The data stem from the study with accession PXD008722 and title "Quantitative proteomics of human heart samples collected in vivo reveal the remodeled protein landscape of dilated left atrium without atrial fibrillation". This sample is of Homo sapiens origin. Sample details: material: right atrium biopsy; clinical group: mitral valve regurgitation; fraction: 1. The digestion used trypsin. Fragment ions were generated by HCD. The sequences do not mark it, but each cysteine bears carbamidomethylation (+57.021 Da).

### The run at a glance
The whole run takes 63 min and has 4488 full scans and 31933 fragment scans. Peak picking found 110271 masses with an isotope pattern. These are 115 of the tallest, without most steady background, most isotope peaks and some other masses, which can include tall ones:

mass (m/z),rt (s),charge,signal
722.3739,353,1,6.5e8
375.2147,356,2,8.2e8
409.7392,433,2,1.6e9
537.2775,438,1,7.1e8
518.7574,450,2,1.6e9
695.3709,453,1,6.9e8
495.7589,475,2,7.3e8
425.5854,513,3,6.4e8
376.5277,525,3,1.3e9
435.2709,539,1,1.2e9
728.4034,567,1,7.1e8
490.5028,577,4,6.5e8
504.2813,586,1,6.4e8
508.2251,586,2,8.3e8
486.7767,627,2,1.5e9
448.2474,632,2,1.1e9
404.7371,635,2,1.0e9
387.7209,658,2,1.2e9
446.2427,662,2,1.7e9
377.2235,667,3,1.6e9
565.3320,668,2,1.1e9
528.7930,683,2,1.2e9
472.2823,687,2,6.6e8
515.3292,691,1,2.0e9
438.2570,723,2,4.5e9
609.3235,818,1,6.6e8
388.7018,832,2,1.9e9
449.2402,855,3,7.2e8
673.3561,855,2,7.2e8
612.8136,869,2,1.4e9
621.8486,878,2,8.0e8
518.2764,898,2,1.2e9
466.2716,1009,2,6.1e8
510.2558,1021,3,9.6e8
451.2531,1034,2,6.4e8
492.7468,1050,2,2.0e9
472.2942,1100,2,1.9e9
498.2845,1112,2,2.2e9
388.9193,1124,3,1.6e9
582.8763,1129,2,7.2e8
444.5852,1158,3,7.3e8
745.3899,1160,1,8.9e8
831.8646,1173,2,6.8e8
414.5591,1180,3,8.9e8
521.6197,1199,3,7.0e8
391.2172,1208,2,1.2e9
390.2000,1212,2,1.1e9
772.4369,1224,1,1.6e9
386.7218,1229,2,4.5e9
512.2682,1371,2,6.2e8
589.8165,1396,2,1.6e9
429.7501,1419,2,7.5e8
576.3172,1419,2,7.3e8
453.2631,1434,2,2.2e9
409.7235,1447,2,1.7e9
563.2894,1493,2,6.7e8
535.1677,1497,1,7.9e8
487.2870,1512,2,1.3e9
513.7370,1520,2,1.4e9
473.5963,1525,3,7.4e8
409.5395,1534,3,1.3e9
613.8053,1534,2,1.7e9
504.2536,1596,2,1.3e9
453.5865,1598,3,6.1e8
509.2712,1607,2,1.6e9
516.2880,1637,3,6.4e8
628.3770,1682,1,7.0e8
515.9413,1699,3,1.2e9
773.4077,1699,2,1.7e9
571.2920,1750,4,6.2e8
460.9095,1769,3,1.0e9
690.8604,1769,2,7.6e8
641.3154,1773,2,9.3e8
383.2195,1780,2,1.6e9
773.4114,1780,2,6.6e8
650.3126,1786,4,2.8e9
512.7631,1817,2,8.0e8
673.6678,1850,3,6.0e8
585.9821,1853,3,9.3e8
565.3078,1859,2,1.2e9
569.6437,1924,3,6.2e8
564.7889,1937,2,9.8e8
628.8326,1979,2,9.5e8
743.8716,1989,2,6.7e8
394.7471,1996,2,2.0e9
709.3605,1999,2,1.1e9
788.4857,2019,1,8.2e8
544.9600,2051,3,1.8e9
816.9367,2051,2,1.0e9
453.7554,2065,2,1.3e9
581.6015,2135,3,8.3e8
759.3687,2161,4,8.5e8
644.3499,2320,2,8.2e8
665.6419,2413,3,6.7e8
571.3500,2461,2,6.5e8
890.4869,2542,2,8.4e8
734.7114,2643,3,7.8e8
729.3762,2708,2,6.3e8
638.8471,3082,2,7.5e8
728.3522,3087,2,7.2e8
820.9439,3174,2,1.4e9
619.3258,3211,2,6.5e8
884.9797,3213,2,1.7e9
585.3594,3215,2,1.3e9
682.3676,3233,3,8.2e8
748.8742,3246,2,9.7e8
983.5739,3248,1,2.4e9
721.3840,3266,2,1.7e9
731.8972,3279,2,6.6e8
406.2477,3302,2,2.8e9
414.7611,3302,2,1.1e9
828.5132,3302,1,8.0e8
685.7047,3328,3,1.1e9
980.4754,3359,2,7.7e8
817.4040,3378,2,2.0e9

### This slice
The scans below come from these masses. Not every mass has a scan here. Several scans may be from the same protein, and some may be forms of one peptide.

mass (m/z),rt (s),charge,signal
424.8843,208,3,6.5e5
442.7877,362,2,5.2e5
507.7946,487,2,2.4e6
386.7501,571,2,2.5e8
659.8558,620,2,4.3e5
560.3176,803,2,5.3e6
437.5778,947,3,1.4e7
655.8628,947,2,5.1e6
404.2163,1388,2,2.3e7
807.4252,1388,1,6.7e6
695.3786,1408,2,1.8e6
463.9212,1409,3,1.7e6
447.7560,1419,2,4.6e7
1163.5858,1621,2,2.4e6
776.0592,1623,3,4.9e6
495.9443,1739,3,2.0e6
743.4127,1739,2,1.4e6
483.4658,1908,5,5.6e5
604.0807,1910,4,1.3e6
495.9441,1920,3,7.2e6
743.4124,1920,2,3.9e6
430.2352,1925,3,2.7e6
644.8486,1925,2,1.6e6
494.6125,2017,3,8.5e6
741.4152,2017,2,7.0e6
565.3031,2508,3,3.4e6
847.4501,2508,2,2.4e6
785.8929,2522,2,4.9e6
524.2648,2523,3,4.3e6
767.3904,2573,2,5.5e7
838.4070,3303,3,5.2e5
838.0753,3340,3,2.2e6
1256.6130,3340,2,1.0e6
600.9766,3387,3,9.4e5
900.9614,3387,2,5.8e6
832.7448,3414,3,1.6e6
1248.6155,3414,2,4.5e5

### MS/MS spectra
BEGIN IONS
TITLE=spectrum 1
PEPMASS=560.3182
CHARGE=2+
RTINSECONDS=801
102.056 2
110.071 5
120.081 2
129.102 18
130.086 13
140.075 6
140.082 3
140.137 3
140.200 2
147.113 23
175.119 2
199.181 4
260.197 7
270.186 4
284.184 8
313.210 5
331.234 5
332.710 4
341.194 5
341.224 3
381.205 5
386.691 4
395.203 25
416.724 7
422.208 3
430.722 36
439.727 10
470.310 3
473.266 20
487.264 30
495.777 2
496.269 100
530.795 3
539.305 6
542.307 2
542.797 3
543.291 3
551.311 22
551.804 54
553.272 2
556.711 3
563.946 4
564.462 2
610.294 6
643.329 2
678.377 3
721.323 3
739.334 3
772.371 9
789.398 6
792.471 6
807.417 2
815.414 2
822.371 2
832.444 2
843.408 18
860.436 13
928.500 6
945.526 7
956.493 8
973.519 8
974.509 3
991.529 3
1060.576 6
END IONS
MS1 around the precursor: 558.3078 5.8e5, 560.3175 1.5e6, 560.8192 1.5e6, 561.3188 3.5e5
Peptide call: RREAFEAIK
Confidence: confident
Other candidates: none
Source protein: Large ribosomal subunit protein mL63 (MRPL57, Q9BQC6)
Assignments: 102.056 [immonium E]; 120.081 [immonium F]; 129.102 [y1-H2O]; 130.086 [y1-NH3]; 147.113 [y1]; 260.197 [y2]; 313.210 [b2]; 331.234 [y3]; 386.691 [b6-NH3 2+]; 395.203 [b6 2+]; 422.208 [b7-NH3 2+]; 430.722 [b7 2+]; 487.264 [b8 2+]; 551.311 [precursor-H2O 2+]; 551.804 [precursor-NH3 2+]; 643.329 [b5-NH3]; 678.377 [y6]; 772.371 [b6-NH3]; 789.398 [b6]; 807.417 [y7]; 832.444 [a7]; 843.408 [b7-NH3]; 860.436 [b7]; 945.526 [a8]; 956.493 [b8-NH3]; 973.519 [b8]
Apparently also in the isolation window: LLRSPPQM(ox)EGPDHGK [z=3] - 341.194 [y3]; 470.310 [b4]; 553.272 [y5]; 610.294 [y6]; 739.334 [y7]; 792.471 [b7]

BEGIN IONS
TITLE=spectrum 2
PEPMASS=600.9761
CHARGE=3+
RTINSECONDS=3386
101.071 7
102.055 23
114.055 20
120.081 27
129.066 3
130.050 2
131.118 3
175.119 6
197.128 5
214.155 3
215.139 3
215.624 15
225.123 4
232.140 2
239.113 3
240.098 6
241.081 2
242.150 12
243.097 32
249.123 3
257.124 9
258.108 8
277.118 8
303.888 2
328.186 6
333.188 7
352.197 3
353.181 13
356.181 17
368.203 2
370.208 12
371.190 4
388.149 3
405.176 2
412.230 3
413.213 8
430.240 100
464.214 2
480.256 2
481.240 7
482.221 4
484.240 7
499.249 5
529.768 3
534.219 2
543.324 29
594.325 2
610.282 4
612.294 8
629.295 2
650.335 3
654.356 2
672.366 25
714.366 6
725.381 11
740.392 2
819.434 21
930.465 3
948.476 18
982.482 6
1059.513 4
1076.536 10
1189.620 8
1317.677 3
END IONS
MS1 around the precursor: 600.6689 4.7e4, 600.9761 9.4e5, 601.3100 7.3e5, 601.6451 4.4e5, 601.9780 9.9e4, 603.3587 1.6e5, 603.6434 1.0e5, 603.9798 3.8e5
Peptide call: (ac)-AELQQLQEFEIPTGR
Confidence: confident
Other candidates: none
Source protein: ABI gene family member 3 (ABI3, Q9P2A4)
Assignments: 101.071 [immonium Q]; 102.055 [immonium E]; 114.055 [b1]; 120.081 [immonium F]; 175.119 [y1]; 214.155 [int. LQ-CO]; 215.624 [y4 2+]; 232.140 [y2]; 240.098 [int. QE-H2O]; 242.150 [int. LQ]; 243.097 [b2]; 249.123 [int. EF-CO]; 257.124 [int. QQ]; 258.108 [int. QE]; 277.118 [int. EF]; 328.186 [a3]; 333.188 [y3]; 353.181 [int. ELQ-H2O]; 356.181 [b3]; 370.208 [int. LQQ]; 371.190 [int. ELQ]; 405.176 [int. QEF]; 412.230 [y4-H2O]; 413.213 [y4-NH3]; 430.240 [y4]; 484.240 [b4]; 499.249 [int. ELQQ]; 529.768 [y9-H2O 2+]; 534.219 [int. QEFE]; 543.324 [y5]; 612.294 [b5]; 650.335 [y11-H2O 2+]; 654.356 [y6-H2O]; 672.366 [y6]; 714.366 [y12-H2O 2+]; 725.381 [b6]; 819.434 [y7]; 930.465 [y8-H2O]; 948.476 [y8]; 982.482 [b8]; 1059.513 [y9-NH3]; 1076.536 [y9]; 1189.620 [y10]; 1317.677 [y11]

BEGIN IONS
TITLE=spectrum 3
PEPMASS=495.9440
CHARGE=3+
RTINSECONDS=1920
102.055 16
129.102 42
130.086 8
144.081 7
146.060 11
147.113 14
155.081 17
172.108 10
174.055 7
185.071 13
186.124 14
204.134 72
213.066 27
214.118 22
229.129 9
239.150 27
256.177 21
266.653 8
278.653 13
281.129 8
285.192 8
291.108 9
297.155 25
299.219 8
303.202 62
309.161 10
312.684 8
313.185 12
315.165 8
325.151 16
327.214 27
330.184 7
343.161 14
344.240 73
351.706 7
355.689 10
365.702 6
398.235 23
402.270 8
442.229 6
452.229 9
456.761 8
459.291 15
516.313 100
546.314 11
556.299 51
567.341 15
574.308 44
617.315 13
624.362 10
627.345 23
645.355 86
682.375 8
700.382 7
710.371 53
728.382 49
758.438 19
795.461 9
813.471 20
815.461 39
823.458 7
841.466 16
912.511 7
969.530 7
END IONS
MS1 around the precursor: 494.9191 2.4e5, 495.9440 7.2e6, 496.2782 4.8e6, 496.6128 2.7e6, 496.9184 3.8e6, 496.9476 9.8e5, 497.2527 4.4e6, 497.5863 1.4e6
Peptide call: VRAW(kyn)GPGLEGGVVGK
Confidence: fairly confident
Other candidates: none
Source protein: Filamin-A (FLNA, P21333)
Assignments: 102.055 [immonium E]; 129.102 [y1-H2O]; 130.086 [y1-NH3]; 147.113 [y1]; 155.081 [int. GP]; 186.124 [y2-H2O]; 204.134 [y2]; 214.118 [int. GGV]; 239.150 [b2-NH3]; 256.177 [b2]; 278.653 [b5-H2O 2+]; 285.192 [y3-H2O]; 299.219 [a3]; 303.202 [y3]; 313.185 [int. GGVV]; 327.214 [b3]; 343.161 [int. EGGV]; 355.689 [b7-H2O 2+]; 402.270 [y4]; 456.761 [y10 2+]; 459.291 [y5]; 516.313 [y6]; 546.314 [a5]; 556.299 [b5-H2O]; 574.308 [b5]; 627.345 [y7-H2O]; 645.355 [y7]; 710.371 [b7-H2O]; 728.382 [b7]; 758.438 [y8]; 813.471 [a8]; 815.461 [y9]; 823.458 [b8-H2O]; 841.466 [b8]; 912.511 [y10]; 969.530 [y11]

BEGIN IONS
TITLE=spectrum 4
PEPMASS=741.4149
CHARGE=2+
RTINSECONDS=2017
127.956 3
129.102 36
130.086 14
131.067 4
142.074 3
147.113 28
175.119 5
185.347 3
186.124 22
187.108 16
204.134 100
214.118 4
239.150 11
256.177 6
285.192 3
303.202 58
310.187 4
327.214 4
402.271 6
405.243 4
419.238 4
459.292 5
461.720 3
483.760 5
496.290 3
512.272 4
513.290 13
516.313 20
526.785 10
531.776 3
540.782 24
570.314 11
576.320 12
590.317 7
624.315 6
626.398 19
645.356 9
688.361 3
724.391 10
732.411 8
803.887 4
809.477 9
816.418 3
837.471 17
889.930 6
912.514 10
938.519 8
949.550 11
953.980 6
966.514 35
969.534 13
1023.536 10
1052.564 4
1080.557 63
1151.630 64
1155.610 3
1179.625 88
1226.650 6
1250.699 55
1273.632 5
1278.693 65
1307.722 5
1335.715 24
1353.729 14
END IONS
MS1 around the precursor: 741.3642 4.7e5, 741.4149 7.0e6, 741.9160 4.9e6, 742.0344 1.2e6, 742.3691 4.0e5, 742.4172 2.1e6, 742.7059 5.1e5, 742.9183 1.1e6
Against scan 3, this peptide measures about 3.99 Da lighter. Shared peaks include that scan's y2, y3, y4, y5, y6, y7, y10 and y11. Moved by the same mass: scan 3's b5 to 570.314, b7 to 724.391, b8 to 837.471.
Peptide call: VRAWGPGLEGGVVGK
Confidence: confident
Other candidates: none
Source protein: Filamin-A (FLNA, P21333)
Assignments: 129.102 [y1-H2O]; 130.086 [y1-NH3]; 147.113 [y1]; 186.124 [y2-H2O]; 187.108 [y2-NH3]; 204.134 [y2]; 214.118 [int. GGV]; 239.150 [b2-NH3]; 256.177 [b2]; 285.192 [y3-H2O]; 303.202 [y3]; 310.187 [b3-NH3]; 327.214 [b3]; 402.271 [y4]; 419.238 [b8 2+]; 459.292 [y5]; 483.760 [b9 2+]; 512.272 [b10 2+]; 513.290 [b4]; 516.313 [y6]; 531.776 [b11-H2O 2+]; 540.782 [b11 2+]; 570.314 [b5]; 590.317 [b12 2+]; 645.356 [y7]; 724.391 [b7]; 732.411 [precursor-H2O 2+]; 809.477 [a8]; 837.471 [b8]; 912.514 [y10]; 938.519 [a9]; 966.514 [b9]; 969.534 [y11]; 1023.536 [b10]; 1052.564 [a11]; 1080.557 [b11]; 1151.630 [a12]; 1155.610 [y12]; 1179.625 [b12]; 1226.650 [y13]; 1250.699 [a13]; 1278.693 [b13]; 1307.722 [a14]; 1335.715 [b14]

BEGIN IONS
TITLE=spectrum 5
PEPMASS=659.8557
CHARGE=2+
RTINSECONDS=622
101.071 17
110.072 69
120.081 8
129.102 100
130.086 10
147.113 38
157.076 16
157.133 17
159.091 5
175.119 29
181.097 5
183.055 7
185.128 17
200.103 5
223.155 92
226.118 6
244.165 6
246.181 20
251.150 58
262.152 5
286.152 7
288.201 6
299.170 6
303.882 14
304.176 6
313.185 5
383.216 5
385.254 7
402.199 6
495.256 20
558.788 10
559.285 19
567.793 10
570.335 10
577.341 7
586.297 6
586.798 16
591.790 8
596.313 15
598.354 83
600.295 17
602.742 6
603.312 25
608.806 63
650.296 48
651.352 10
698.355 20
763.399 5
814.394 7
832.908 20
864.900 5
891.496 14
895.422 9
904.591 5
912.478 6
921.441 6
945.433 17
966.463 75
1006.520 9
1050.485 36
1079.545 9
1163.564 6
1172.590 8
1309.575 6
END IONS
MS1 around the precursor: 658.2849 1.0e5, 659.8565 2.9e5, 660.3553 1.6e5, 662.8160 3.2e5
Peptide call: LAQDKEEMKVK
Confidence: confident
Other candidates: none
Source protein: Golgin subfamily A member 2 (GOLGA2, Q08379)
Assignments: 101.071 [immonium Q]; 129.102 [y1-H2O]; 130.086 [y1-NH3]; 147.113 [y1]; 157.133 [a2]; 185.128 [b2]; 246.181 [y2]; 313.185 [b3]; 495.256 [y8-NH3 2+]; 558.788 [y9-H2O 2+]; 559.285 [y9-NH3 2+]; 567.793 [y9 2+]; 586.798 [b10 2+]; 603.312 [y10 2+]; 763.399 [y6]; 814.394 [b7]; 891.496 [y7]; 945.433 [b8]; 1006.520 [y8]; 1172.590 [b10]

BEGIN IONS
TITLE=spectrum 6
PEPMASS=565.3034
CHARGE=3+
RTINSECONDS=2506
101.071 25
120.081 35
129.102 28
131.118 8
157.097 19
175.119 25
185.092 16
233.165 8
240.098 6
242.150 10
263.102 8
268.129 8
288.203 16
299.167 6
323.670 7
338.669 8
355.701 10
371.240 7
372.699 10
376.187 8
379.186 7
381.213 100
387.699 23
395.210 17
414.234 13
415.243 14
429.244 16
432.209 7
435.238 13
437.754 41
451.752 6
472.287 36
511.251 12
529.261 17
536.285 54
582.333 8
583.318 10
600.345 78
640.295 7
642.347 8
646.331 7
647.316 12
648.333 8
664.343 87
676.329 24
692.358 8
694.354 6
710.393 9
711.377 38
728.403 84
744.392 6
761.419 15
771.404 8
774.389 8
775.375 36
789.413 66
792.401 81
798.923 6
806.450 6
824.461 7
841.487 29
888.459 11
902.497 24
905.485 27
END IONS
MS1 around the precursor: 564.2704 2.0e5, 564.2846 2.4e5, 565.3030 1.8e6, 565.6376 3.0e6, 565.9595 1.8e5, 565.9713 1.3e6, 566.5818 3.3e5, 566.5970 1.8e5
Peptide call: PSTKDFLLQQTM(ox)LR
Confidence: confident
Other candidates: none
Source protein: Lactoylglutathione lyase (GLO1, Q04760)
Assignments: 101.071 [immonium Q]; 120.081 [immonium F]; 157.097 [a2]; 175.119 [y1]; 185.092 [b2]; 242.150 [int. LQ]; 263.102 [int. DF]; 268.129 [b3-H2O]; 288.203 [y2]; 323.670 [y5-H2O 2+]; 338.669 [b6 2+]; 371.240 [y3-CH4SO]; 376.187 [int. DFL]; 387.699 [y6-H2O 2+]; 395.210 [b7 2+]; 414.234 [b4]; 432.209 [int. STKD]; 435.238 [y3]; 451.752 [b8 2+]; 472.287 [y4-CH4SO]; 511.251 [b5-H2O]; 529.261 [b5]; 536.285 [y4]; 583.318 [y9 2+]; 600.345 [y5-CH4SO]; 646.331 [y5-H2O]; 647.316 [y5-NH3]; 648.333 [a6]; 664.343 [y5]; 676.329 [b6]; 728.403 [y6-CH4SO]; 761.419 [a7]; 771.404 [b7-H2O]; 774.389 [y6-H2O]; 775.375 [y6-NH3]; 789.413 [b7]; 792.401 [y6]; 798.923 [y13 2+]; 841.487 [y7-CH4SO]; 888.459 [y7-NH3]; 902.497 [b8]; 905.485 [y7]

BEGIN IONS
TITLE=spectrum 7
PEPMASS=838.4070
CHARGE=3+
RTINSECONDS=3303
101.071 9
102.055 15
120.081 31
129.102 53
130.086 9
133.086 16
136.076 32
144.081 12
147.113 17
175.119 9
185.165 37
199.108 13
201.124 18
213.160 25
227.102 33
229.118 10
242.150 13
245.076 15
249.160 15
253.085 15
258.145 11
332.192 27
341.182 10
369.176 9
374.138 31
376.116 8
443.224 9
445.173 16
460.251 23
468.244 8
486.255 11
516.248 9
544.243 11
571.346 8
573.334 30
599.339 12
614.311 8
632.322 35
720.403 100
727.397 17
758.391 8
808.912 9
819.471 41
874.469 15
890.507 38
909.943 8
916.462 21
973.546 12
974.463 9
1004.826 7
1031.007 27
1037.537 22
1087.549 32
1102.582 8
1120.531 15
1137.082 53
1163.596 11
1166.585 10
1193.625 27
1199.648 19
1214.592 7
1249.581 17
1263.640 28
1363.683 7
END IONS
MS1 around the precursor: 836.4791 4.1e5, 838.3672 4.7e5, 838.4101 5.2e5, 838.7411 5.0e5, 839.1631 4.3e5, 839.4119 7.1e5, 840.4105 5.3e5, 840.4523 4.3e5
Peptide call: LVESGIQFMDEPEM(ox)AVFLQNAK at M+1
Confidence: confident
Other candidates: none
Source protein: Tripartite motif-containing protein 55 (TRIM55, Q9BYV6)
Assignments: 101.071 [immonium Q]; 102.055 [immonium E]; 120.081 [immonium F]; 129.102 [y1-H2O]; 130.086 [y1-NH3]; 147.113 [y1]; 185.165 [a2]; 199.108 [int. EP-CO]; 201.124 [y2-NH3]; 213.160 [b2]; 227.102 [int. EP]; 229.118 [int. VE]; 242.150 [int. IQ]; 245.076 [int. DE]; 258.145 [int. SGI]; 332.192 [y3]; 374.138 [int. PEM(ox)]; 376.116 [int. MDE]; 443.224 [y4-NH3]; 445.173 [int. PEM(ox)A]; 460.251 [y4]; 468.244 [b5-H2O]; 486.255 [b5]; 544.243 [int. PEM(ox)AV]; 571.346 [a6]; 573.334 [y5]; 599.339 [b6]; 632.322 [y11 2+]; 720.403 [y6]; 727.397 [b7]; 819.471 [y7]; 874.469 [b8]; 890.507 [y8]; 973.546 [y9-CH4SO]; 1037.537 [y9]; 1102.582 [y10-CH4SO]; 1120.531 [b10]; 1166.585 [y10]; 1249.581 [b11]; 1263.640 [y11]

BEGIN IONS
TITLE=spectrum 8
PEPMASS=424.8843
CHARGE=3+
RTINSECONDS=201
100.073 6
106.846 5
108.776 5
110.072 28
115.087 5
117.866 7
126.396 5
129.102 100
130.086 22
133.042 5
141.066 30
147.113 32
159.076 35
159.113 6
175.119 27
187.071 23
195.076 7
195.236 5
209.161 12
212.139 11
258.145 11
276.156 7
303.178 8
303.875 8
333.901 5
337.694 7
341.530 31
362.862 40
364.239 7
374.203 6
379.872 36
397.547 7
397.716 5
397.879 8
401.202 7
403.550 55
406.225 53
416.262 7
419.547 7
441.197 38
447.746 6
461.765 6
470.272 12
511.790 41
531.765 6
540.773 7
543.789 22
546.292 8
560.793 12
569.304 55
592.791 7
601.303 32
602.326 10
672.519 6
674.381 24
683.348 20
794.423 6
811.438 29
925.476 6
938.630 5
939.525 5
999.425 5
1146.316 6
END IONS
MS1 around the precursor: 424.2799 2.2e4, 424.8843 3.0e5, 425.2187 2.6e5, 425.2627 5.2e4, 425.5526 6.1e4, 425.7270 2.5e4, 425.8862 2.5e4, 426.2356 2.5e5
Peptide call: ADM(ox)KHLREEK
Confidence: confident
Other candidates: none
Source protein: Triadin (TRDN, Q13061)
Assignments: 110.072 [immonium H]; 129.102 [y1-H2O]; 130.086 [y1-NH3]; 147.113 [y1]; 159.076 [a2]; 187.071 [b2]; 258.145 [y2-H2O]; 276.156 [y2]; 337.694 [y5 2+]; 362.862 [y8 3+]; 401.202 [y9 3+]; 403.550 [precursor-CH4SO 3+]; 406.225 [y6 2+]; 470.272 [y7 2+]; 511.790 [y8-CH4SO 2+]; 543.789 [y8 2+]; 569.304 [y9-CH4SO 2+]; 592.791 [y9-NH3 2+]; 601.303 [y9 2+]; 674.381 [y5]; 811.438 [y6]

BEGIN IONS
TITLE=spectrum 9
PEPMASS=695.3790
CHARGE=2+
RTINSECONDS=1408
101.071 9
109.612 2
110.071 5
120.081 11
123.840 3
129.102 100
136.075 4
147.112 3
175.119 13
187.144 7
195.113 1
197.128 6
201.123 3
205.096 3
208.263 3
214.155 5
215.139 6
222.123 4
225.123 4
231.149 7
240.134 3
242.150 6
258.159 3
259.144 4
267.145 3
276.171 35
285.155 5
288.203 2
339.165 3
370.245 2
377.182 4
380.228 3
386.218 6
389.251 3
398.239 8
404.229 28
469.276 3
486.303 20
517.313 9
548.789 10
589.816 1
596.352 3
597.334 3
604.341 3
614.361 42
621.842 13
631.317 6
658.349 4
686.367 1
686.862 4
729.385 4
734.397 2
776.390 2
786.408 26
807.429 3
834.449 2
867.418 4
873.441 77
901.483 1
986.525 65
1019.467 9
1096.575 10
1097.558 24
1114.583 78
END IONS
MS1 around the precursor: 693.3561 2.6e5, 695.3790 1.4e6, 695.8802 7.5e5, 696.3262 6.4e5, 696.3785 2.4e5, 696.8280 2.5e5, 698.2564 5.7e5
Peptide call: FKQLSGDQPTIR
Confidence: confident
Other candidates: none
Source protein: Calcineurin B homologous protein 3 (TESC, Q96BS2)
Assignments: 101.071 [immonium Q]; 120.081 [immonium F]; 175.119 [y1]; 187.144 [int. TI-CO]; 197.128 [int. TI-H2O]; 201.123 [int. LS]; 214.155 [int. QL-CO]; 215.139 [int. TI]; 242.150 [int. QL]; 258.159 [b2-H2O]; 259.144 [b2-NH3]; 276.171 [b2]; 288.203 [y2]; 370.245 [int. KQL]; 386.218 [b3-H2O]; 389.251 [y3]; 404.229 [b3]; 469.276 [y4-NH3]; 486.303 [y4]; 517.313 [b4]; 548.789 [y10-H2O 2+]; 596.352 [y5-H2O]; 597.334 [y5-NH3]; 604.341 [b5]; 614.361 [y5]; 621.842 [y11 2+]; 686.367 [precursor-H2O 2+]; 686.862 [precursor-NH3 2+]; 729.385 [y6]; 776.390 [b7]; 786.408 [y7]; 873.441 [y8]; 986.525 [y9]; 1096.575 [y10-H2O]; 1097.558 [y10-NH3]; 1114.583 [y10]

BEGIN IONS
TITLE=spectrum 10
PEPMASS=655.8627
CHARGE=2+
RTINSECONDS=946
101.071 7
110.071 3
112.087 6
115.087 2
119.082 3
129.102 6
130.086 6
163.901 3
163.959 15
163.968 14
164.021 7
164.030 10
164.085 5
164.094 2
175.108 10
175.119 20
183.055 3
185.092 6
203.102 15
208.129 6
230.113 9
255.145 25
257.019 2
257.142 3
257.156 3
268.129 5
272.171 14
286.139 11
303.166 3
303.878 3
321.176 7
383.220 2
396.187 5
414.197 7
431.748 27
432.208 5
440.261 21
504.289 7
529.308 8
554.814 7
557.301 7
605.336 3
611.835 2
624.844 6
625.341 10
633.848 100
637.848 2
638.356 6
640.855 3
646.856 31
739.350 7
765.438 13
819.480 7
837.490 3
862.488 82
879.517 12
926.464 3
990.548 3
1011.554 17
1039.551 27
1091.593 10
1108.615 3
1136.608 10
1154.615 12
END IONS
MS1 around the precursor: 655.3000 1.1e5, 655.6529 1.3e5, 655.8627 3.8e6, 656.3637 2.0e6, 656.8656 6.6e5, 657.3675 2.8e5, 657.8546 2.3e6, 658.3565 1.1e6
Peptide call: TTTQPPRGSIPR
Confidence: confident
Other candidates: none
Source protein: Protein FAM241B (FAM241B, Q96D05)
Assignments: 101.071 [immonium Q]; 112.087 [immonium R-NH3]; 175.108 [a2]; 175.119 [y1]; 185.092 [b2-H2O]; 203.102 [b2]; 230.113 [int. TQ]; 255.145 [y2-NH3]; 272.171 [y2]; 286.139 [b3-H2O]; 383.220 [y7-NH3 2+]; 414.197 [b4-H2O]; 431.748 [y8-NH3 2+]; 432.208 [b4]; 440.261 [y8 2+]; 504.289 [y9 2+]; 529.308 [y5]; 554.814 [y10 2+]; 605.336 [y11 2+]; 646.856 [precursor-H2O 2+]; 765.438 [y7-NH3]; 862.488 [y8-NH3]; 879.517 [y8]; 926.464 [b9]; 990.548 [y9-NH3]; 1011.554 [a10]; 1039.551 [b10]; 1091.593 [y10-NH3]; 1108.615 [y10]; 1136.608 [b11]

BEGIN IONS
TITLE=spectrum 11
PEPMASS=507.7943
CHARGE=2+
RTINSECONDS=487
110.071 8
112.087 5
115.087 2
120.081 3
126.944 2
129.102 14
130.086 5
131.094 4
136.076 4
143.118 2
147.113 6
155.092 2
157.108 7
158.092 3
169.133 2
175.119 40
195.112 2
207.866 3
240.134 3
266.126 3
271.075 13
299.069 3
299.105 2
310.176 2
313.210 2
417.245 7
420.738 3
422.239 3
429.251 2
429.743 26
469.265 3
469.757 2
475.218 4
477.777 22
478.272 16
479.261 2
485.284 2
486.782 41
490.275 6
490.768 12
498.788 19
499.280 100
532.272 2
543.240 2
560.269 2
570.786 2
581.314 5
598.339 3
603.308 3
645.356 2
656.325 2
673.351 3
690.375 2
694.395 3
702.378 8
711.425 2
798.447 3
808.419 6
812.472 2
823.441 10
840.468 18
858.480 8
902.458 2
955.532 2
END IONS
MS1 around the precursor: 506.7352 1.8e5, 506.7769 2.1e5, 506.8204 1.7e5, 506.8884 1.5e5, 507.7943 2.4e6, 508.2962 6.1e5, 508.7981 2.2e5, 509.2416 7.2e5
Peptide call: RRVGELER
Confidence: confident
Other candidates: none
Source protein: Golgin subfamily A member 2 (GOLGA2, Q08379)
Assignments: 112.087 [immonium R-NH3]; 157.108 [y1-H2O]; 158.092 [y1-NH3]; 175.119 [y1]; 313.210 [b2]; 417.245 [y3]; 420.738 [b7 2+]; 429.743 [y7 2+]; 498.788 [precursor-H2O 2+]; 499.280 [precursor-NH3 2+]; 581.314 [b5-NH3]; 598.339 [b5]; 603.308 [y5]; 694.395 [b6-NH3]; 702.378 [y6]; 711.425 [b6]; 812.472 [a7]; 823.441 [b7-NH3]; 840.468 [b7]; 858.480 [y7]

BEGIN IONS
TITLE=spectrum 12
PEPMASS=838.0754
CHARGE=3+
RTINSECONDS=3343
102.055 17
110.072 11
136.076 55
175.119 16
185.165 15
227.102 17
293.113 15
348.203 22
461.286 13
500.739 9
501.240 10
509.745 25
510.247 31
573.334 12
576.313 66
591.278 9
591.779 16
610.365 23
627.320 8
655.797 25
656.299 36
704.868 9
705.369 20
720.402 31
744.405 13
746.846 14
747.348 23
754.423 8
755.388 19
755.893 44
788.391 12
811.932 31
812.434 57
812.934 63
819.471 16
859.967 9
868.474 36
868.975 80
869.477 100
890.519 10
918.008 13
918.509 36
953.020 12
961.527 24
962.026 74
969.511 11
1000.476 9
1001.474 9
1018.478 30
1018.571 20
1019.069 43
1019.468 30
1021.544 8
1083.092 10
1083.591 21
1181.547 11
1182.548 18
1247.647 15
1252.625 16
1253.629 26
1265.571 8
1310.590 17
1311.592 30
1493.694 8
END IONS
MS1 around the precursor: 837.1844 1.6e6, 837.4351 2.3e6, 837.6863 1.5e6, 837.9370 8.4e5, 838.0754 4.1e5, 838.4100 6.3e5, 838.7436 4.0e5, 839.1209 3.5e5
Peptide call: LVESGIQFM(ox)DEPEMAVFLQNAK
Confidence: fairly confident
Other candidates: none
Source protein: Tripartite motif-containing protein 55 (TRIM55, Q9BYV6)
Assignments: 102.055 [immonium E]; 185.165 [a2]; 573.334 [y5]; 720.402 [y6]; 819.471 [y7]; 1021.544 [y9]; 1247.647 [y11]; 1265.571 [b11]

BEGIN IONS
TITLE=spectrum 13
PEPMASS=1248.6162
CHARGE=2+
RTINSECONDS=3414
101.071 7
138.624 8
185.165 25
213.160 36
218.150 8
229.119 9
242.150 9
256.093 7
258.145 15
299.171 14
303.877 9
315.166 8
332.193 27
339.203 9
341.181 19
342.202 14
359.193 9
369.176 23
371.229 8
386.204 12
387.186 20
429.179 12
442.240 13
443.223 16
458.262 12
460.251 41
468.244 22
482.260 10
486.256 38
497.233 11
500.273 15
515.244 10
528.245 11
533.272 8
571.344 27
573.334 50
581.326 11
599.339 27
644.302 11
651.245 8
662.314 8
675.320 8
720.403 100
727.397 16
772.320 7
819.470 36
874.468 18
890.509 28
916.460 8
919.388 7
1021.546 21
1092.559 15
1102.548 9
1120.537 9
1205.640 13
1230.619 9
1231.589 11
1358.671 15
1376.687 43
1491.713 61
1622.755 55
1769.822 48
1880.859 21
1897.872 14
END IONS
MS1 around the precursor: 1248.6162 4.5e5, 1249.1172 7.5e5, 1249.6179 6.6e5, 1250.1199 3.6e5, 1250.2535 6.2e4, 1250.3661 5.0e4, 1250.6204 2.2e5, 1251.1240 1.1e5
Compared with scan 12, this peptide measures about 15.99 Da lighter. The peaks in common include scan 12's y5, y6, y7 and y9.
Peptide call: LVESGIQFMDEPEMAVFLQNAK
Confidence: confident
Other candidates: none
Source protein: Tripartite motif-containing protein 55 (TRIM55, Q9BYV6)
Assignments: 101.071 [immonium Q]; 185.165 [a2]; 213.160 [b2]; 218.150 [y2]; 229.119 [int. VE]; 242.150 [int. IQ]; 258.145 [int. SGI]; 299.171 [int. GIQ]; 315.166 [y3-NH3]; 332.193 [y3]; 342.202 [b3]; 386.204 [int. SGIQ]; 387.186 [int. ESGI]; 429.179 [int. PEMA]; 442.240 [y4-H2O]; 443.223 [y4-NH3]; 458.262 [a5]; 460.251 [y4]; 468.244 [b5-H2O]; 486.256 [b5]; 528.245 [int. PEMAV]; 571.344 [a6]; 573.334 [y5]; 581.326 [b6-H2O]; 599.339 [b6]; 675.320 [int. PEMAVF]; 720.403 [y6]; 727.397 [b7]; 819.470 [y7]; 874.468 [b8]; 890.509 [y8]; 1021.546 [y9]; 1120.537 [b10]; 1230.619 [y11-NH3]; 1358.671 [y12-H2O]; 1376.687 [y12]; 1491.713 [y13]; 1622.755 [y14]; 1769.822 [y15]; 1880.859 [y16-NH3]; 1897.872 [y16]

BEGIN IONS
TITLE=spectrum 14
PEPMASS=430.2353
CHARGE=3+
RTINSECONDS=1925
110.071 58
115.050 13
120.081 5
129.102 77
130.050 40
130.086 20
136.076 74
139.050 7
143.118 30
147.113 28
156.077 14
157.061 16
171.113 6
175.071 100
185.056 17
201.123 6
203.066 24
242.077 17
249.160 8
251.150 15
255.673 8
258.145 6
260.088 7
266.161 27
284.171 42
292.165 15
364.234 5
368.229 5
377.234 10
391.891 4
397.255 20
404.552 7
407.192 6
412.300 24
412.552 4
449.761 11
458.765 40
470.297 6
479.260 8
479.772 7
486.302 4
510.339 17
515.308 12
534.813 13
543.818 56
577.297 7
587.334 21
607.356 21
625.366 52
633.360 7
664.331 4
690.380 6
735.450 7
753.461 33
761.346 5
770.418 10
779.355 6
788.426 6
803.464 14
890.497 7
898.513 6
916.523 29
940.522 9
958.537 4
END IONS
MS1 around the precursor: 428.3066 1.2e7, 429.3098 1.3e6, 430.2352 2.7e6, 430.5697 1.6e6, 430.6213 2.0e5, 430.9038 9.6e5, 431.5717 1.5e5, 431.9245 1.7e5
Peptide call: DSGLYKDLLHK
Confidence: confident
Other candidates: none
Source protein: Sodium-dependent phosphate transporter 2 (SLC20A2, Q08357)
Assignments: 110.071 [immonium H]; 129.102 [y1-H2O]; 130.086 [y1-NH3]; 136.076 [immonium Y]; 143.118 [int. GL-CO]; 147.113 [y1]; 171.113 [int. GL]; 175.071 [a2]; 185.056 [b2-H2O]; 203.066 [b2]; 242.077 [b3-H2O]; 251.150 [int. LH]; 255.673 [y4 2+]; 258.145 [int. SGL]; 260.088 [b3]; 266.161 [y2-H2O]; 284.171 [y2]; 292.165 [int. YK]; 364.234 [int. LLH]; 368.229 [y6-H2O 2+]; 377.234 [y6 2+]; 391.891 [y10 3+]; 397.255 [y3]; 407.192 [int. YKD]; 449.761 [y7-H2O 2+]; 458.765 [y7 2+]; 470.297 [int. KDLL]; 479.260 [int. DLLH]; 510.339 [y4]; 515.308 [y8 2+]; 534.813 [y9-H2O 2+]; 543.818 [y9 2+]; 587.334 [y10 2+]; 607.356 [y5-H2O]; 625.366 [y5]; 664.331 [b6]; 735.450 [y6-H2O]; 753.461 [y6]; 761.346 [b7-H2O]; 779.355 [b7]; 898.513 [y7-H2O]; 916.523 [y7]

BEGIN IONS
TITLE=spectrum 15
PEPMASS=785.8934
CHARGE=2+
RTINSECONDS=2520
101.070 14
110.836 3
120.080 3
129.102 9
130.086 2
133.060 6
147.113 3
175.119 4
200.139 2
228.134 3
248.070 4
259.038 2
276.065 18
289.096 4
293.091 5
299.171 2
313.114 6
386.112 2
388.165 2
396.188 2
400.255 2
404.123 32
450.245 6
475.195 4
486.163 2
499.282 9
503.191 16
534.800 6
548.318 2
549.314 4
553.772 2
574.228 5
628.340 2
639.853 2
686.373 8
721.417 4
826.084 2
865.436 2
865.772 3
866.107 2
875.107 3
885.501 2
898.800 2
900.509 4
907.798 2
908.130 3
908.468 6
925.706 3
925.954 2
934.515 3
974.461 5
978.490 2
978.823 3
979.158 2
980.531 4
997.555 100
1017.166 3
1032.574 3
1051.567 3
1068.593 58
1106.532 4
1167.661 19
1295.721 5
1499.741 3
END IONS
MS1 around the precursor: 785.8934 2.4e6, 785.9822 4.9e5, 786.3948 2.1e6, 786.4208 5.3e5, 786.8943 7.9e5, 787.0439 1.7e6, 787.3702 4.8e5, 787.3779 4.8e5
Peptide call: DCQVAPLTHVFQR
Confidence: confident
Other candidates: none
Source protein: Tripartite motif-containing protein 55 (TRIM55, Q9BYV6)
Assignments: 101.070 [immonium Q]; 120.080 [immonium F]; 175.119 [y1]; 200.139 [int. QV-CO]; 228.134 [int. QV]; 248.070 [a2]; 276.065 [b2]; 289.096 [int. CQ]; 299.171 [int. QVA]; 386.112 [b3-H2O]; 388.165 [int. CQV]; 404.123 [b3]; 450.245 [y3]; 475.195 [a4]; 486.163 [b4-NH3]; 499.282 [y8 2+]; 503.191 [b4]; 534.800 [y9 2+]; 548.318 [int. PLTHV]; 549.314 [y4]; 574.228 [b5]; 639.853 [y11-NH3 2+]; 686.373 [y5]; 900.509 [y7]; 980.531 [y8-NH3]; 997.555 [y8]; 1051.567 [y9-NH3]; 1068.593 [y9]; 1167.661 [y10]; 1295.721 [y11]

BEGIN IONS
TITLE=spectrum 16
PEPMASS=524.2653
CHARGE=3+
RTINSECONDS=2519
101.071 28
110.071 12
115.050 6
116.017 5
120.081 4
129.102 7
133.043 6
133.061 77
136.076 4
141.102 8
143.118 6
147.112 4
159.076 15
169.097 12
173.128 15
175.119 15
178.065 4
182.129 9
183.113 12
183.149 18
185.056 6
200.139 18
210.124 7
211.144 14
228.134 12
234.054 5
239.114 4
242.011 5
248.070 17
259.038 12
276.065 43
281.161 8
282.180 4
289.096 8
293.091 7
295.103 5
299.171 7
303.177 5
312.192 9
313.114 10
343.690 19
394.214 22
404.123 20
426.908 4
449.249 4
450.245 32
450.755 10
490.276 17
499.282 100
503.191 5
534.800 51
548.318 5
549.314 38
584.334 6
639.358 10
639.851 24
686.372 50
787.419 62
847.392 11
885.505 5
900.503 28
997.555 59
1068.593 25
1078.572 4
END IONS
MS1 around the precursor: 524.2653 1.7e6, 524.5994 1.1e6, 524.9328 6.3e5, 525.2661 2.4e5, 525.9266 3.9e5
Same neutral mass as scan 15, in a different charge state and at about the same time. Shared peaks include that scan's y3, y4, y5, y7, y8, y8 2+, y9 and y9 2+.
Peptide call: DCQVAPLTHVFQR
Confidence: confident
Other candidates: none
Source protein: Tripartite motif-containing protein 55 (TRIM55, Q9BYV6)
Assignments: 101.071 [immonium Q]; 110.071 [immonium H]; 120.081 [immonium F]; 133.043 [immonium C(cam)]; 141.102 [int. AP-CO]; 169.097 [int. AP]; 175.119 [y1]; 183.149 [int. PL-CO]; 200.139 [int. QV-CO]; 211.144 [int. PL]; 228.134 [int. QV]; 239.114 [int. TH]; 248.070 [a2]; 276.065 [b2]; 282.180 [int. APL]; 289.096 [int. CQ]; 299.171 [int. QVA]; 303.177 [y2]; 312.192 [int. PLT]; 343.690 [y5 2+]; 394.214 [y6 2+]; 404.123 [b3]; 449.249 [int. PLTH]; 450.245 [y3]; 450.755 [y7 2+]; 490.276 [y8-H2O 2+]; 499.282 [y8 2+]; 503.191 [b4]; 534.800 [y9 2+]; 548.318 [int. PLTHV]; 549.314 [y4]; 584.334 [y10 2+]; 639.358 [y11-H2O 2+]; 639.851 [y11-NH3 2+]; 686.372 [y5]; 787.419 [y6]; 900.503 [y7]; 997.555 [y8]; 1068.593 [y9]

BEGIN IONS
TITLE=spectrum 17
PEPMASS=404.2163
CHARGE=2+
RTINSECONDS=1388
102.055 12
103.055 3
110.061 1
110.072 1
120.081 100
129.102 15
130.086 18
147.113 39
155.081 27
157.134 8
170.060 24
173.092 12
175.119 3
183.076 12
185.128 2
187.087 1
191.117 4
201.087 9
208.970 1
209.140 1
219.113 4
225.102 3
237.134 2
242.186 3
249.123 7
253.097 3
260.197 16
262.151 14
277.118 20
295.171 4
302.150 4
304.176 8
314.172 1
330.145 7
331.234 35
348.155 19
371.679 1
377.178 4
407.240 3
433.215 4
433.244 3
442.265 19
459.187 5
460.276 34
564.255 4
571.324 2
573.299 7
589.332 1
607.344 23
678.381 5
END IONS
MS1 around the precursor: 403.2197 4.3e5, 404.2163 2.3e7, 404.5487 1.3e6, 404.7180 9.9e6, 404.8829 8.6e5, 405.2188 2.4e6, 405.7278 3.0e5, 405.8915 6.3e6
Relative to scan 1, the neutral mass is about 312.20 Da lighter. Recurring here: that scan's y1, y2, y3 and y6.
Peptide call: EAFEAIK
Confidence: fairly confident
Other candidates: none
Source protein: Large ribosomal subunit protein mL63 (MRPL57, Q9BQC6) (or a close relative)
Assignments: 102.055 [a1]; 120.081 [immonium F]; 129.102 [y1-H2O]; 130.086 [y1-NH3]; 147.113 [y1]; 157.134 [int. AI-CO]; 173.092 [a2]; 183.076 [b2-H2O]; 185.128 [int. AI]; 191.117 [int. AF-CO]; 201.087 [b2]; 219.113 [int. AF]; 242.186 [y2-H2O]; 249.123 [int. FE-CO]; 260.197 [y2]; 277.118 [int. FE]; 295.171 [y5-H2O 2+]; 304.176 [y5 2+]; 314.172 [int. EAI]; 330.145 [b3-H2O]; 331.234 [y3]; 348.155 [b3]; 442.265 [y4-H2O]; 459.187 [b4-H2O]; 460.276 [y4]; 589.332 [y5-H2O]; 607.344 [y5]; 678.381 [y6]

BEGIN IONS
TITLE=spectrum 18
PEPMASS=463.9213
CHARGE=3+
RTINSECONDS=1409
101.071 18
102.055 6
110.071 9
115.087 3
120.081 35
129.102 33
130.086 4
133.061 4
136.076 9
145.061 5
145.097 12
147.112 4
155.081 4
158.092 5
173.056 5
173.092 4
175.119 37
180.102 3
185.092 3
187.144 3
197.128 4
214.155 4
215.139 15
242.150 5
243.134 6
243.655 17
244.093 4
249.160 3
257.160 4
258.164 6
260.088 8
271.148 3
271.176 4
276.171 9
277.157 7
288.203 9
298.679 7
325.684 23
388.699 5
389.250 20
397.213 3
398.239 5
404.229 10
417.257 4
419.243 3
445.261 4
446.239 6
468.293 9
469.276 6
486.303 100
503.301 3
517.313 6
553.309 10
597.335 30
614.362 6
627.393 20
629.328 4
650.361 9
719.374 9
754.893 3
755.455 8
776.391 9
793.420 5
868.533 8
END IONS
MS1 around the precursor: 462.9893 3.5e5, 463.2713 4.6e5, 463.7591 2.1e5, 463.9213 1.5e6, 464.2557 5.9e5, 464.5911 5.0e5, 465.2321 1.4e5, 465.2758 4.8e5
The same neutral mass as scan 9, at another charge and at about the same time. Shared peaks include scan 9's b3, b4, b7, y1, y2, y3, y4 and y5.
Peptide call: FKQLSGDQPTIR
Confidence: confident
Other candidates: none
Source protein: Calcineurin B homologous protein 3 (TESC, Q96BS2)
Assignments: 101.071 [immonium Q]; 120.081 [immonium F]; 145.061 [int. SG]; 158.092 [y1-NH3]; 173.056 [int. GD]; 175.119 [y1]; 187.144 [int. TI-CO]; 197.128 [int. TI-H2O]; 214.155 [int. QL-CO]; 215.139 [int. TI]; 242.150 [int. QL]; 243.655 [y4 2+]; 244.093 [int. DQ]; 257.160 [int. KQ]; 260.088 [int. SGD]; 271.176 [y2-NH3]; 276.171 [b2]; 288.203 [y2]; 298.679 [y5-H2O 2+]; 388.699 [b7 2+]; 389.250 [y3]; 404.229 [b3]; 468.293 [y4-H2O]; 469.276 [y4-NH3]; 486.303 [y4]; 517.313 [b4]; 597.335 [y5-NH3]; 614.362 [y5]; 776.391 [b7]

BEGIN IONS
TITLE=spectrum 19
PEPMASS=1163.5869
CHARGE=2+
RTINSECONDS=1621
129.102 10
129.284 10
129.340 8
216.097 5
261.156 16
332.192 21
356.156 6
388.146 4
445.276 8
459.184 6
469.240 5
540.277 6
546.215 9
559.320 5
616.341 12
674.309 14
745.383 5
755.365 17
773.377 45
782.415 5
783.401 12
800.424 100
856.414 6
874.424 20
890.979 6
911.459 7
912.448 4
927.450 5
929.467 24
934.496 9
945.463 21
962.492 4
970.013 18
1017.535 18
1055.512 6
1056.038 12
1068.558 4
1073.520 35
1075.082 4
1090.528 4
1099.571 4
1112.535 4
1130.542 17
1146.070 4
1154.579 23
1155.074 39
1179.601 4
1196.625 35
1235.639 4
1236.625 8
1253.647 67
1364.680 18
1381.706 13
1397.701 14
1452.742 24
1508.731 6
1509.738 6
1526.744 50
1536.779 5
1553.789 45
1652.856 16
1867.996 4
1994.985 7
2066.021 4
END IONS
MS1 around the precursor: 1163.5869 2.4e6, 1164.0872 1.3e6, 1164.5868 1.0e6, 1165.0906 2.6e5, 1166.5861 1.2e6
Peptide call: SQGDASKVTAQGPGLEPSGNIANK
Confidence: confident
Other candidates: none
Source protein: Filamin-A (FLNA, P21333)
Assignments: 129.102 [y1-H2O]; 216.097 [b2]; 261.156 [y2]; 332.192 [y3]; 356.156 [int. PSGN]; 388.146 [b4]; 445.276 [y4]; 459.184 [b5]; 469.240 [int. PSGNI]; 540.277 [int. PSGNIA]; 546.215 [b6]; 559.320 [y5]; 616.341 [y6]; 674.309 [b7]; 745.383 [a8]; 755.365 [b8-H2O]; 773.377 [b8]; 782.415 [y8-H2O]; 783.401 [y8-NH3]; 800.424 [y8]; 856.414 [b9-H2O]; 874.424 [b9]; 890.979 [y18 2+]; 911.459 [y9-H2O]; 912.448 [y9-NH3]; 927.450 [b10-H2O]; 929.467 [y9]; 934.496 [y19 2+]; 945.463 [b10]; 970.013 [y20 2+]; 1055.512 [b11-H2O]; 1056.038 [y22 2+]; 1073.520 [b11]; 1090.528 [b23 2+]; 1099.571 [y11]; 1112.535 [b12-H2O]; 1130.542 [b12]; 1154.579 [precursor-H2O 2+]; 1155.074 [precursor-NH3 2+]; 1179.601 [y12-NH3]; 1196.625 [y12]; 1235.639 [y13-H2O]; 1236.625 [y13-NH3]; 1253.647 [y13]; 1364.680 [y14-NH3]; 1381.706 [y14]; 1397.701 [b15]; 1452.742 [y15]; 1508.731 [b16-H2O]; 1509.738 [b16-H2O iso1]; 1526.744 [b16]; 1553.789 [y16]; 1652.856 [y17]; 1867.996 [y19]; 1994.985 [b21]; 2066.021 [b22]

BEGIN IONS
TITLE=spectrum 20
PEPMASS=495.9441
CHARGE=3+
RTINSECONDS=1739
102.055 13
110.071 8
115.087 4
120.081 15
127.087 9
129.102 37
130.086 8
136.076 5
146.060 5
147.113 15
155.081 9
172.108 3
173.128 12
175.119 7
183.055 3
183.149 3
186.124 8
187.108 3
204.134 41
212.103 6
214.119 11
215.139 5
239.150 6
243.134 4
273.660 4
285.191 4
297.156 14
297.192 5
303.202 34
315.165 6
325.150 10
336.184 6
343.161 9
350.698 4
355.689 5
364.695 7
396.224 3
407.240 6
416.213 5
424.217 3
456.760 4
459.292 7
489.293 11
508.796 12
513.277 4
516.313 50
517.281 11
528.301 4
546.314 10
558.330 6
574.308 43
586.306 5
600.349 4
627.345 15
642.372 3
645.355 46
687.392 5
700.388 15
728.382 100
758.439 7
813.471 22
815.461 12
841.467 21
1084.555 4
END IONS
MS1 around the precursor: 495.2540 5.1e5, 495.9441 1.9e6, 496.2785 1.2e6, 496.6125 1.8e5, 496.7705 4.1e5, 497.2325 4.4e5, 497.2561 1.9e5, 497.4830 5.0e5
Same precursor as scan 3, but 3 min earlier. Recurring here: scan 3's y2, y3, y5, y6, y7, y8, y9 and y10 2+.
Peptide call: VRAW(kyn)GPGLEGGVVGK
Confidence: fairly confident
Other candidates: none
Source protein: Filamin-A (FLNA, P21333)
Assignments: 102.055 [immonium E]; 120.081 [b2-NH3 2+]; 127.087 [int. GP-CO]; 129.102 [y1-H2O]; 130.086 [y1-NH3]; 147.113 [y1]; 155.081 [int. GP]; 186.124 [y2-H2O]; 187.108 [y2-NH3]; 204.134 [y2]; 212.103 [int. GPG]; 214.119 [int. GGV]; 215.139 [int. LE-CO]; 239.150 [b2-NH3]; 243.134 [int. LE]; 285.191 [y3-H2O]; 303.202 [y3]; 336.184 [b6 2+]; 343.161 [int. EGGV]; 355.689 [b7-H2O 2+]; 364.695 [b7 2+]; 456.760 [y10 2+]; 459.292 [y5]; 516.313 [y6]; 546.314 [a5]; 574.308 [b5]; 627.345 [y7-H2O]; 645.355 [y7]; 700.388 [a7]; 728.382 [b7]; 758.439 [y8]; 813.471 [a8]; 815.461 [y9]; 841.467 [b8]; 1084.555 [b11]

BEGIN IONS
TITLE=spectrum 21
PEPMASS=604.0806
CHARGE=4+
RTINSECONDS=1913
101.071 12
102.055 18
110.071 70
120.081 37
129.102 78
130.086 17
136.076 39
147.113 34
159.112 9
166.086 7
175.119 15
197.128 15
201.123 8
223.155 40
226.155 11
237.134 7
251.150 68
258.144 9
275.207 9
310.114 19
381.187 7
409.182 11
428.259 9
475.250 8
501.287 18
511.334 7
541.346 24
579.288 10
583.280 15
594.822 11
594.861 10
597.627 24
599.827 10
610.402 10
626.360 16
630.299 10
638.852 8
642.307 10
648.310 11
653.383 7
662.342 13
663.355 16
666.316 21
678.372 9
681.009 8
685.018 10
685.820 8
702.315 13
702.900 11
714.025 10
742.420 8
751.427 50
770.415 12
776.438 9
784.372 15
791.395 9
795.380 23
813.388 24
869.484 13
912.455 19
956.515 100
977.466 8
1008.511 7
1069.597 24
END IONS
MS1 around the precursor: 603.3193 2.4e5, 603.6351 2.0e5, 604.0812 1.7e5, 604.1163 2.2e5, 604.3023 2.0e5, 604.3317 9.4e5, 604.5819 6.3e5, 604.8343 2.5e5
Peptide call: N(deam)GHVGISFVPKETGEHLVHVKK
Confidence: confident
Other candidates: none
Source protein: Filamin-A (FLNA, P21333)
Assignments: 102.055 [immonium E]; 110.071 [immonium H]; 120.081 [immonium F]; 129.102 [y1-H2O]; 130.086 [y1-NH3]; 147.113 [y1]; 258.144 [int. GIS]; 275.207 [y2]; 310.114 [b3]; 381.187 [a4]; 409.182 [b4]; 501.287 [y13 3+]; 511.334 [y4]; 579.288 [b6]; 599.827 [precursor-NH3 4+]; 610.402 [y5]; 638.852 [y11 2+]; 642.307 [int. PKETGE]; 648.310 [b7-H2O]; 666.316 [b7]; 702.900 [y12 2+]; 742.420 [y13-H2O 2+]; 751.427 [y13 2+]; 795.380 [b8-H2O]; 813.388 [b8]; 912.455 [b9]

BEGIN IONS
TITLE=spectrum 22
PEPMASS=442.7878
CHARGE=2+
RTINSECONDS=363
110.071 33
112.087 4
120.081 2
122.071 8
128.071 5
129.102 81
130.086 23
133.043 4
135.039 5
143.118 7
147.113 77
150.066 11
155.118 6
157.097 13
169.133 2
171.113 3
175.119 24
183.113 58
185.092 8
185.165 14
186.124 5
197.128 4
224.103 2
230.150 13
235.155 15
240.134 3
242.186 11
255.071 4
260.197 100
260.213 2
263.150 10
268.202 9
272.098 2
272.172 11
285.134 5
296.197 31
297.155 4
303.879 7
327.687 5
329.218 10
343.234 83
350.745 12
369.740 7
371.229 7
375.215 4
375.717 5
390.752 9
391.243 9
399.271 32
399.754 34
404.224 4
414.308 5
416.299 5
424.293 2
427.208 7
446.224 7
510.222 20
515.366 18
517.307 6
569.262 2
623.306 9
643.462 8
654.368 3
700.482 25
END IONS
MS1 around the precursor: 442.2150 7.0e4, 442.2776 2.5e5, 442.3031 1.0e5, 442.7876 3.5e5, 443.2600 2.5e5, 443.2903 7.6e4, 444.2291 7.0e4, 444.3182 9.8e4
Peptide call: SPGKVLKR
Confidence: confident
Other candidates: none
Source protein: Triadin (TRDN, Q13061)
Assignments: 112.087 [immonium R-NH3]; 157.097 [a2]; 175.119 [y1]; 185.092 [b2]; 224.103 [b3-H2O]; 350.745 [y6 2+]; 399.271 [y7 2+]; 416.299 [y3]; 515.366 [y4]; 643.462 [y5]; 700.482 [y6]

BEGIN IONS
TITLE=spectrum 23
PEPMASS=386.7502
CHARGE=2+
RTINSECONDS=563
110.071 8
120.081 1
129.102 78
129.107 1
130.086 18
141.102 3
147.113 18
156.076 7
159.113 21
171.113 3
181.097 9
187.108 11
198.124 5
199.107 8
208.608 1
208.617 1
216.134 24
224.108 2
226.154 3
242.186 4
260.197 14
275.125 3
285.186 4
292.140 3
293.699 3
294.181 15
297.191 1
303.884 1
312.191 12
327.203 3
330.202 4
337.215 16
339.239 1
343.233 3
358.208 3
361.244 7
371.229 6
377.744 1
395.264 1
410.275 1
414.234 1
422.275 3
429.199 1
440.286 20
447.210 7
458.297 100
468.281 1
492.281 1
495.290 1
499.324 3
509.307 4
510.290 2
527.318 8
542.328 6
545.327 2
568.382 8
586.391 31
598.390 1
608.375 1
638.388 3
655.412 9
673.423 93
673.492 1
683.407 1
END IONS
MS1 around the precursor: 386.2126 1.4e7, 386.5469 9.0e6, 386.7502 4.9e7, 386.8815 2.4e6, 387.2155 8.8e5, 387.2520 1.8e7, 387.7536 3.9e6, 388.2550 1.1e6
Peptide call: VNLLVSK
Confidence: tentative
Other candidates: KPTISVK, doubtful; VQVSVLK, doubtful
The evidence is split between these peptides.
Assignments (first sequence): 129.102 [y1-H2O]; 130.086 [y1-NH3]; 147.113 [y1]; 216.134 [y2-H2O]; 327.203 [b3]; 337.215 [y6 2+]; 377.744 [precursor-H2O 2+]; 422.275 [b4-H2O]; 440.286 [b4]; 608.375 [b6-H2O]; 655.412 [y6-H2O]; 673.423 [y6]

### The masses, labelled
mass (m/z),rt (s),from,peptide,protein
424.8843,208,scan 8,ADM(ox)KHLREEK,TRDN
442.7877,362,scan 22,SPGKVLKR,TRDN
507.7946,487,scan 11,RRVGELER,GOLGA2
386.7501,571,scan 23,VNLLVSK (only a guess),-
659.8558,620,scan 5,LAQDKEEMKVK,GOLGA2
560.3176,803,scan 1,RREAFEAIK,MRPL57
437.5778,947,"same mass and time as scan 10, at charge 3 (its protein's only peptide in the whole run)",TTTQPPRGSIPR,FAM241B (rests on one peptide)
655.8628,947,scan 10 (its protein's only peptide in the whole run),TTTQPPRGSIPR,FAM241B (rests on one peptide)
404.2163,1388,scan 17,EAFEAIK,MRPL57 (or a close relative)
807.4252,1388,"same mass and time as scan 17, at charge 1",EAFEAIK,MRPL57 (or a close relative)
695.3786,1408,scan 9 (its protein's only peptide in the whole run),FKQLSGDQPTIR,TESC (rests on one peptide)
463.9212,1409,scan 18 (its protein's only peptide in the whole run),FKQLSGDQPTIR,TESC (rests on one peptide)
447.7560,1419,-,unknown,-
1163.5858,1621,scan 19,SQGDASKVTAQGPGLEPSGNIANK,FLNA
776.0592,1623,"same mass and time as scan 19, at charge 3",SQGDASKVTAQGPGLEPSGNIANK,FLNA
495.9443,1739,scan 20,VRAW(kyn)GPGLEGGVVGK,FLNA
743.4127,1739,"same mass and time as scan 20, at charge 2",VRAW(kyn)GPGLEGGVVGK,FLNA
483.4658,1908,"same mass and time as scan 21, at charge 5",N(deam)GHVGISFVPKETGEHLVHVKK,FLNA
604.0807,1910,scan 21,N(deam)GHVGISFVPKETGEHLVHVKK,FLNA
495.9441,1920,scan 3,VRAW(kyn)GPGLEGGVVGK,FLNA
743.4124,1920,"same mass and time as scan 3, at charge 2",VRAW(kyn)GPGLEGGVVGK,FLNA
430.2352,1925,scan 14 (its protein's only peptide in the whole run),DSGLYKDLLHK,SLC20A2 (rests on one peptide)
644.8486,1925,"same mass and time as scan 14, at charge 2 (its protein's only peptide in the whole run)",DSGLYKDLLHK,SLC20A2 (rests on one peptide)
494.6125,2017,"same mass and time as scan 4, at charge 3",VRAWGPGLEGGVVGK,FLNA
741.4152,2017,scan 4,VRAWGPGLEGGVVGK,FLNA
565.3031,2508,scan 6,PSTKDFLLQQTM(ox)LR,GLO1
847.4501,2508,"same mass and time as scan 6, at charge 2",PSTKDFLLQQTM(ox)LR,GLO1
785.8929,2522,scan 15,DCQVAPLTHVFQR,TRIM55
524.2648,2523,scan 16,DCQVAPLTHVFQR,TRIM55
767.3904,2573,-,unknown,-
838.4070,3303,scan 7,LVESGIQFMDEPEM(ox)AVFLQNAK at M+1,TRIM55
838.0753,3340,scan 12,LVESGIQFM(ox)DEPEMAVFLQNAK,TRIM55
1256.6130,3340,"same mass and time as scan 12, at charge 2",LVESGIQFM(ox)DEPEMAVFLQNAK,TRIM55
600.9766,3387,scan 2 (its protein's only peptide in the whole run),(ac)-AELQQLQEFEIPTGR,ABI3 (rests on one peptide)
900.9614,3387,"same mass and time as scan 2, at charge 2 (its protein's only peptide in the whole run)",(ac)-AELQQLQEFEIPTGR,ABI3 (rests on one peptide)
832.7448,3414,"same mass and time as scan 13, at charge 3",LVESGIQFMDEPEMAVFLQNAK,TRIM55
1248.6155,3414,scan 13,LVESGIQFMDEPEMAVFLQNAK,TRIM55

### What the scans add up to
- Scans 1 and 17: 2 peptides of Large ribosomal subunit protein mL63 (MRPL57, Q9BQC6). These scans cover residues 67-75 of its 102 residues. 1 of the peptides could also come from a close relative.
- Scans 3, 4, 19, 20 and 21: 3 peptides of Filamin-A (FLNA, P21333). These scans cover residues 377-400, 579-593 and 2004-2025 of its 2647 residues.
- Scans 5 and 11: 2 peptides of Golgin subfamily A member 2 (GOLGA2, Q08379). These scans cover residues 263-270 and 871-881 of its 1002 residues.
- Scans 7, 12, 13, 15 and 16: 2 peptides of Tripartite motif-containing protein 55 (TRIM55, Q9BYV6). These scans cover residues 155-167 and 261-282 of its 548 residues.
- Scans 8 and 22: 2 peptides of Triadin (TRDN, Q13061). These scans cover residues 27-34 and 626-635 of its 729 residues.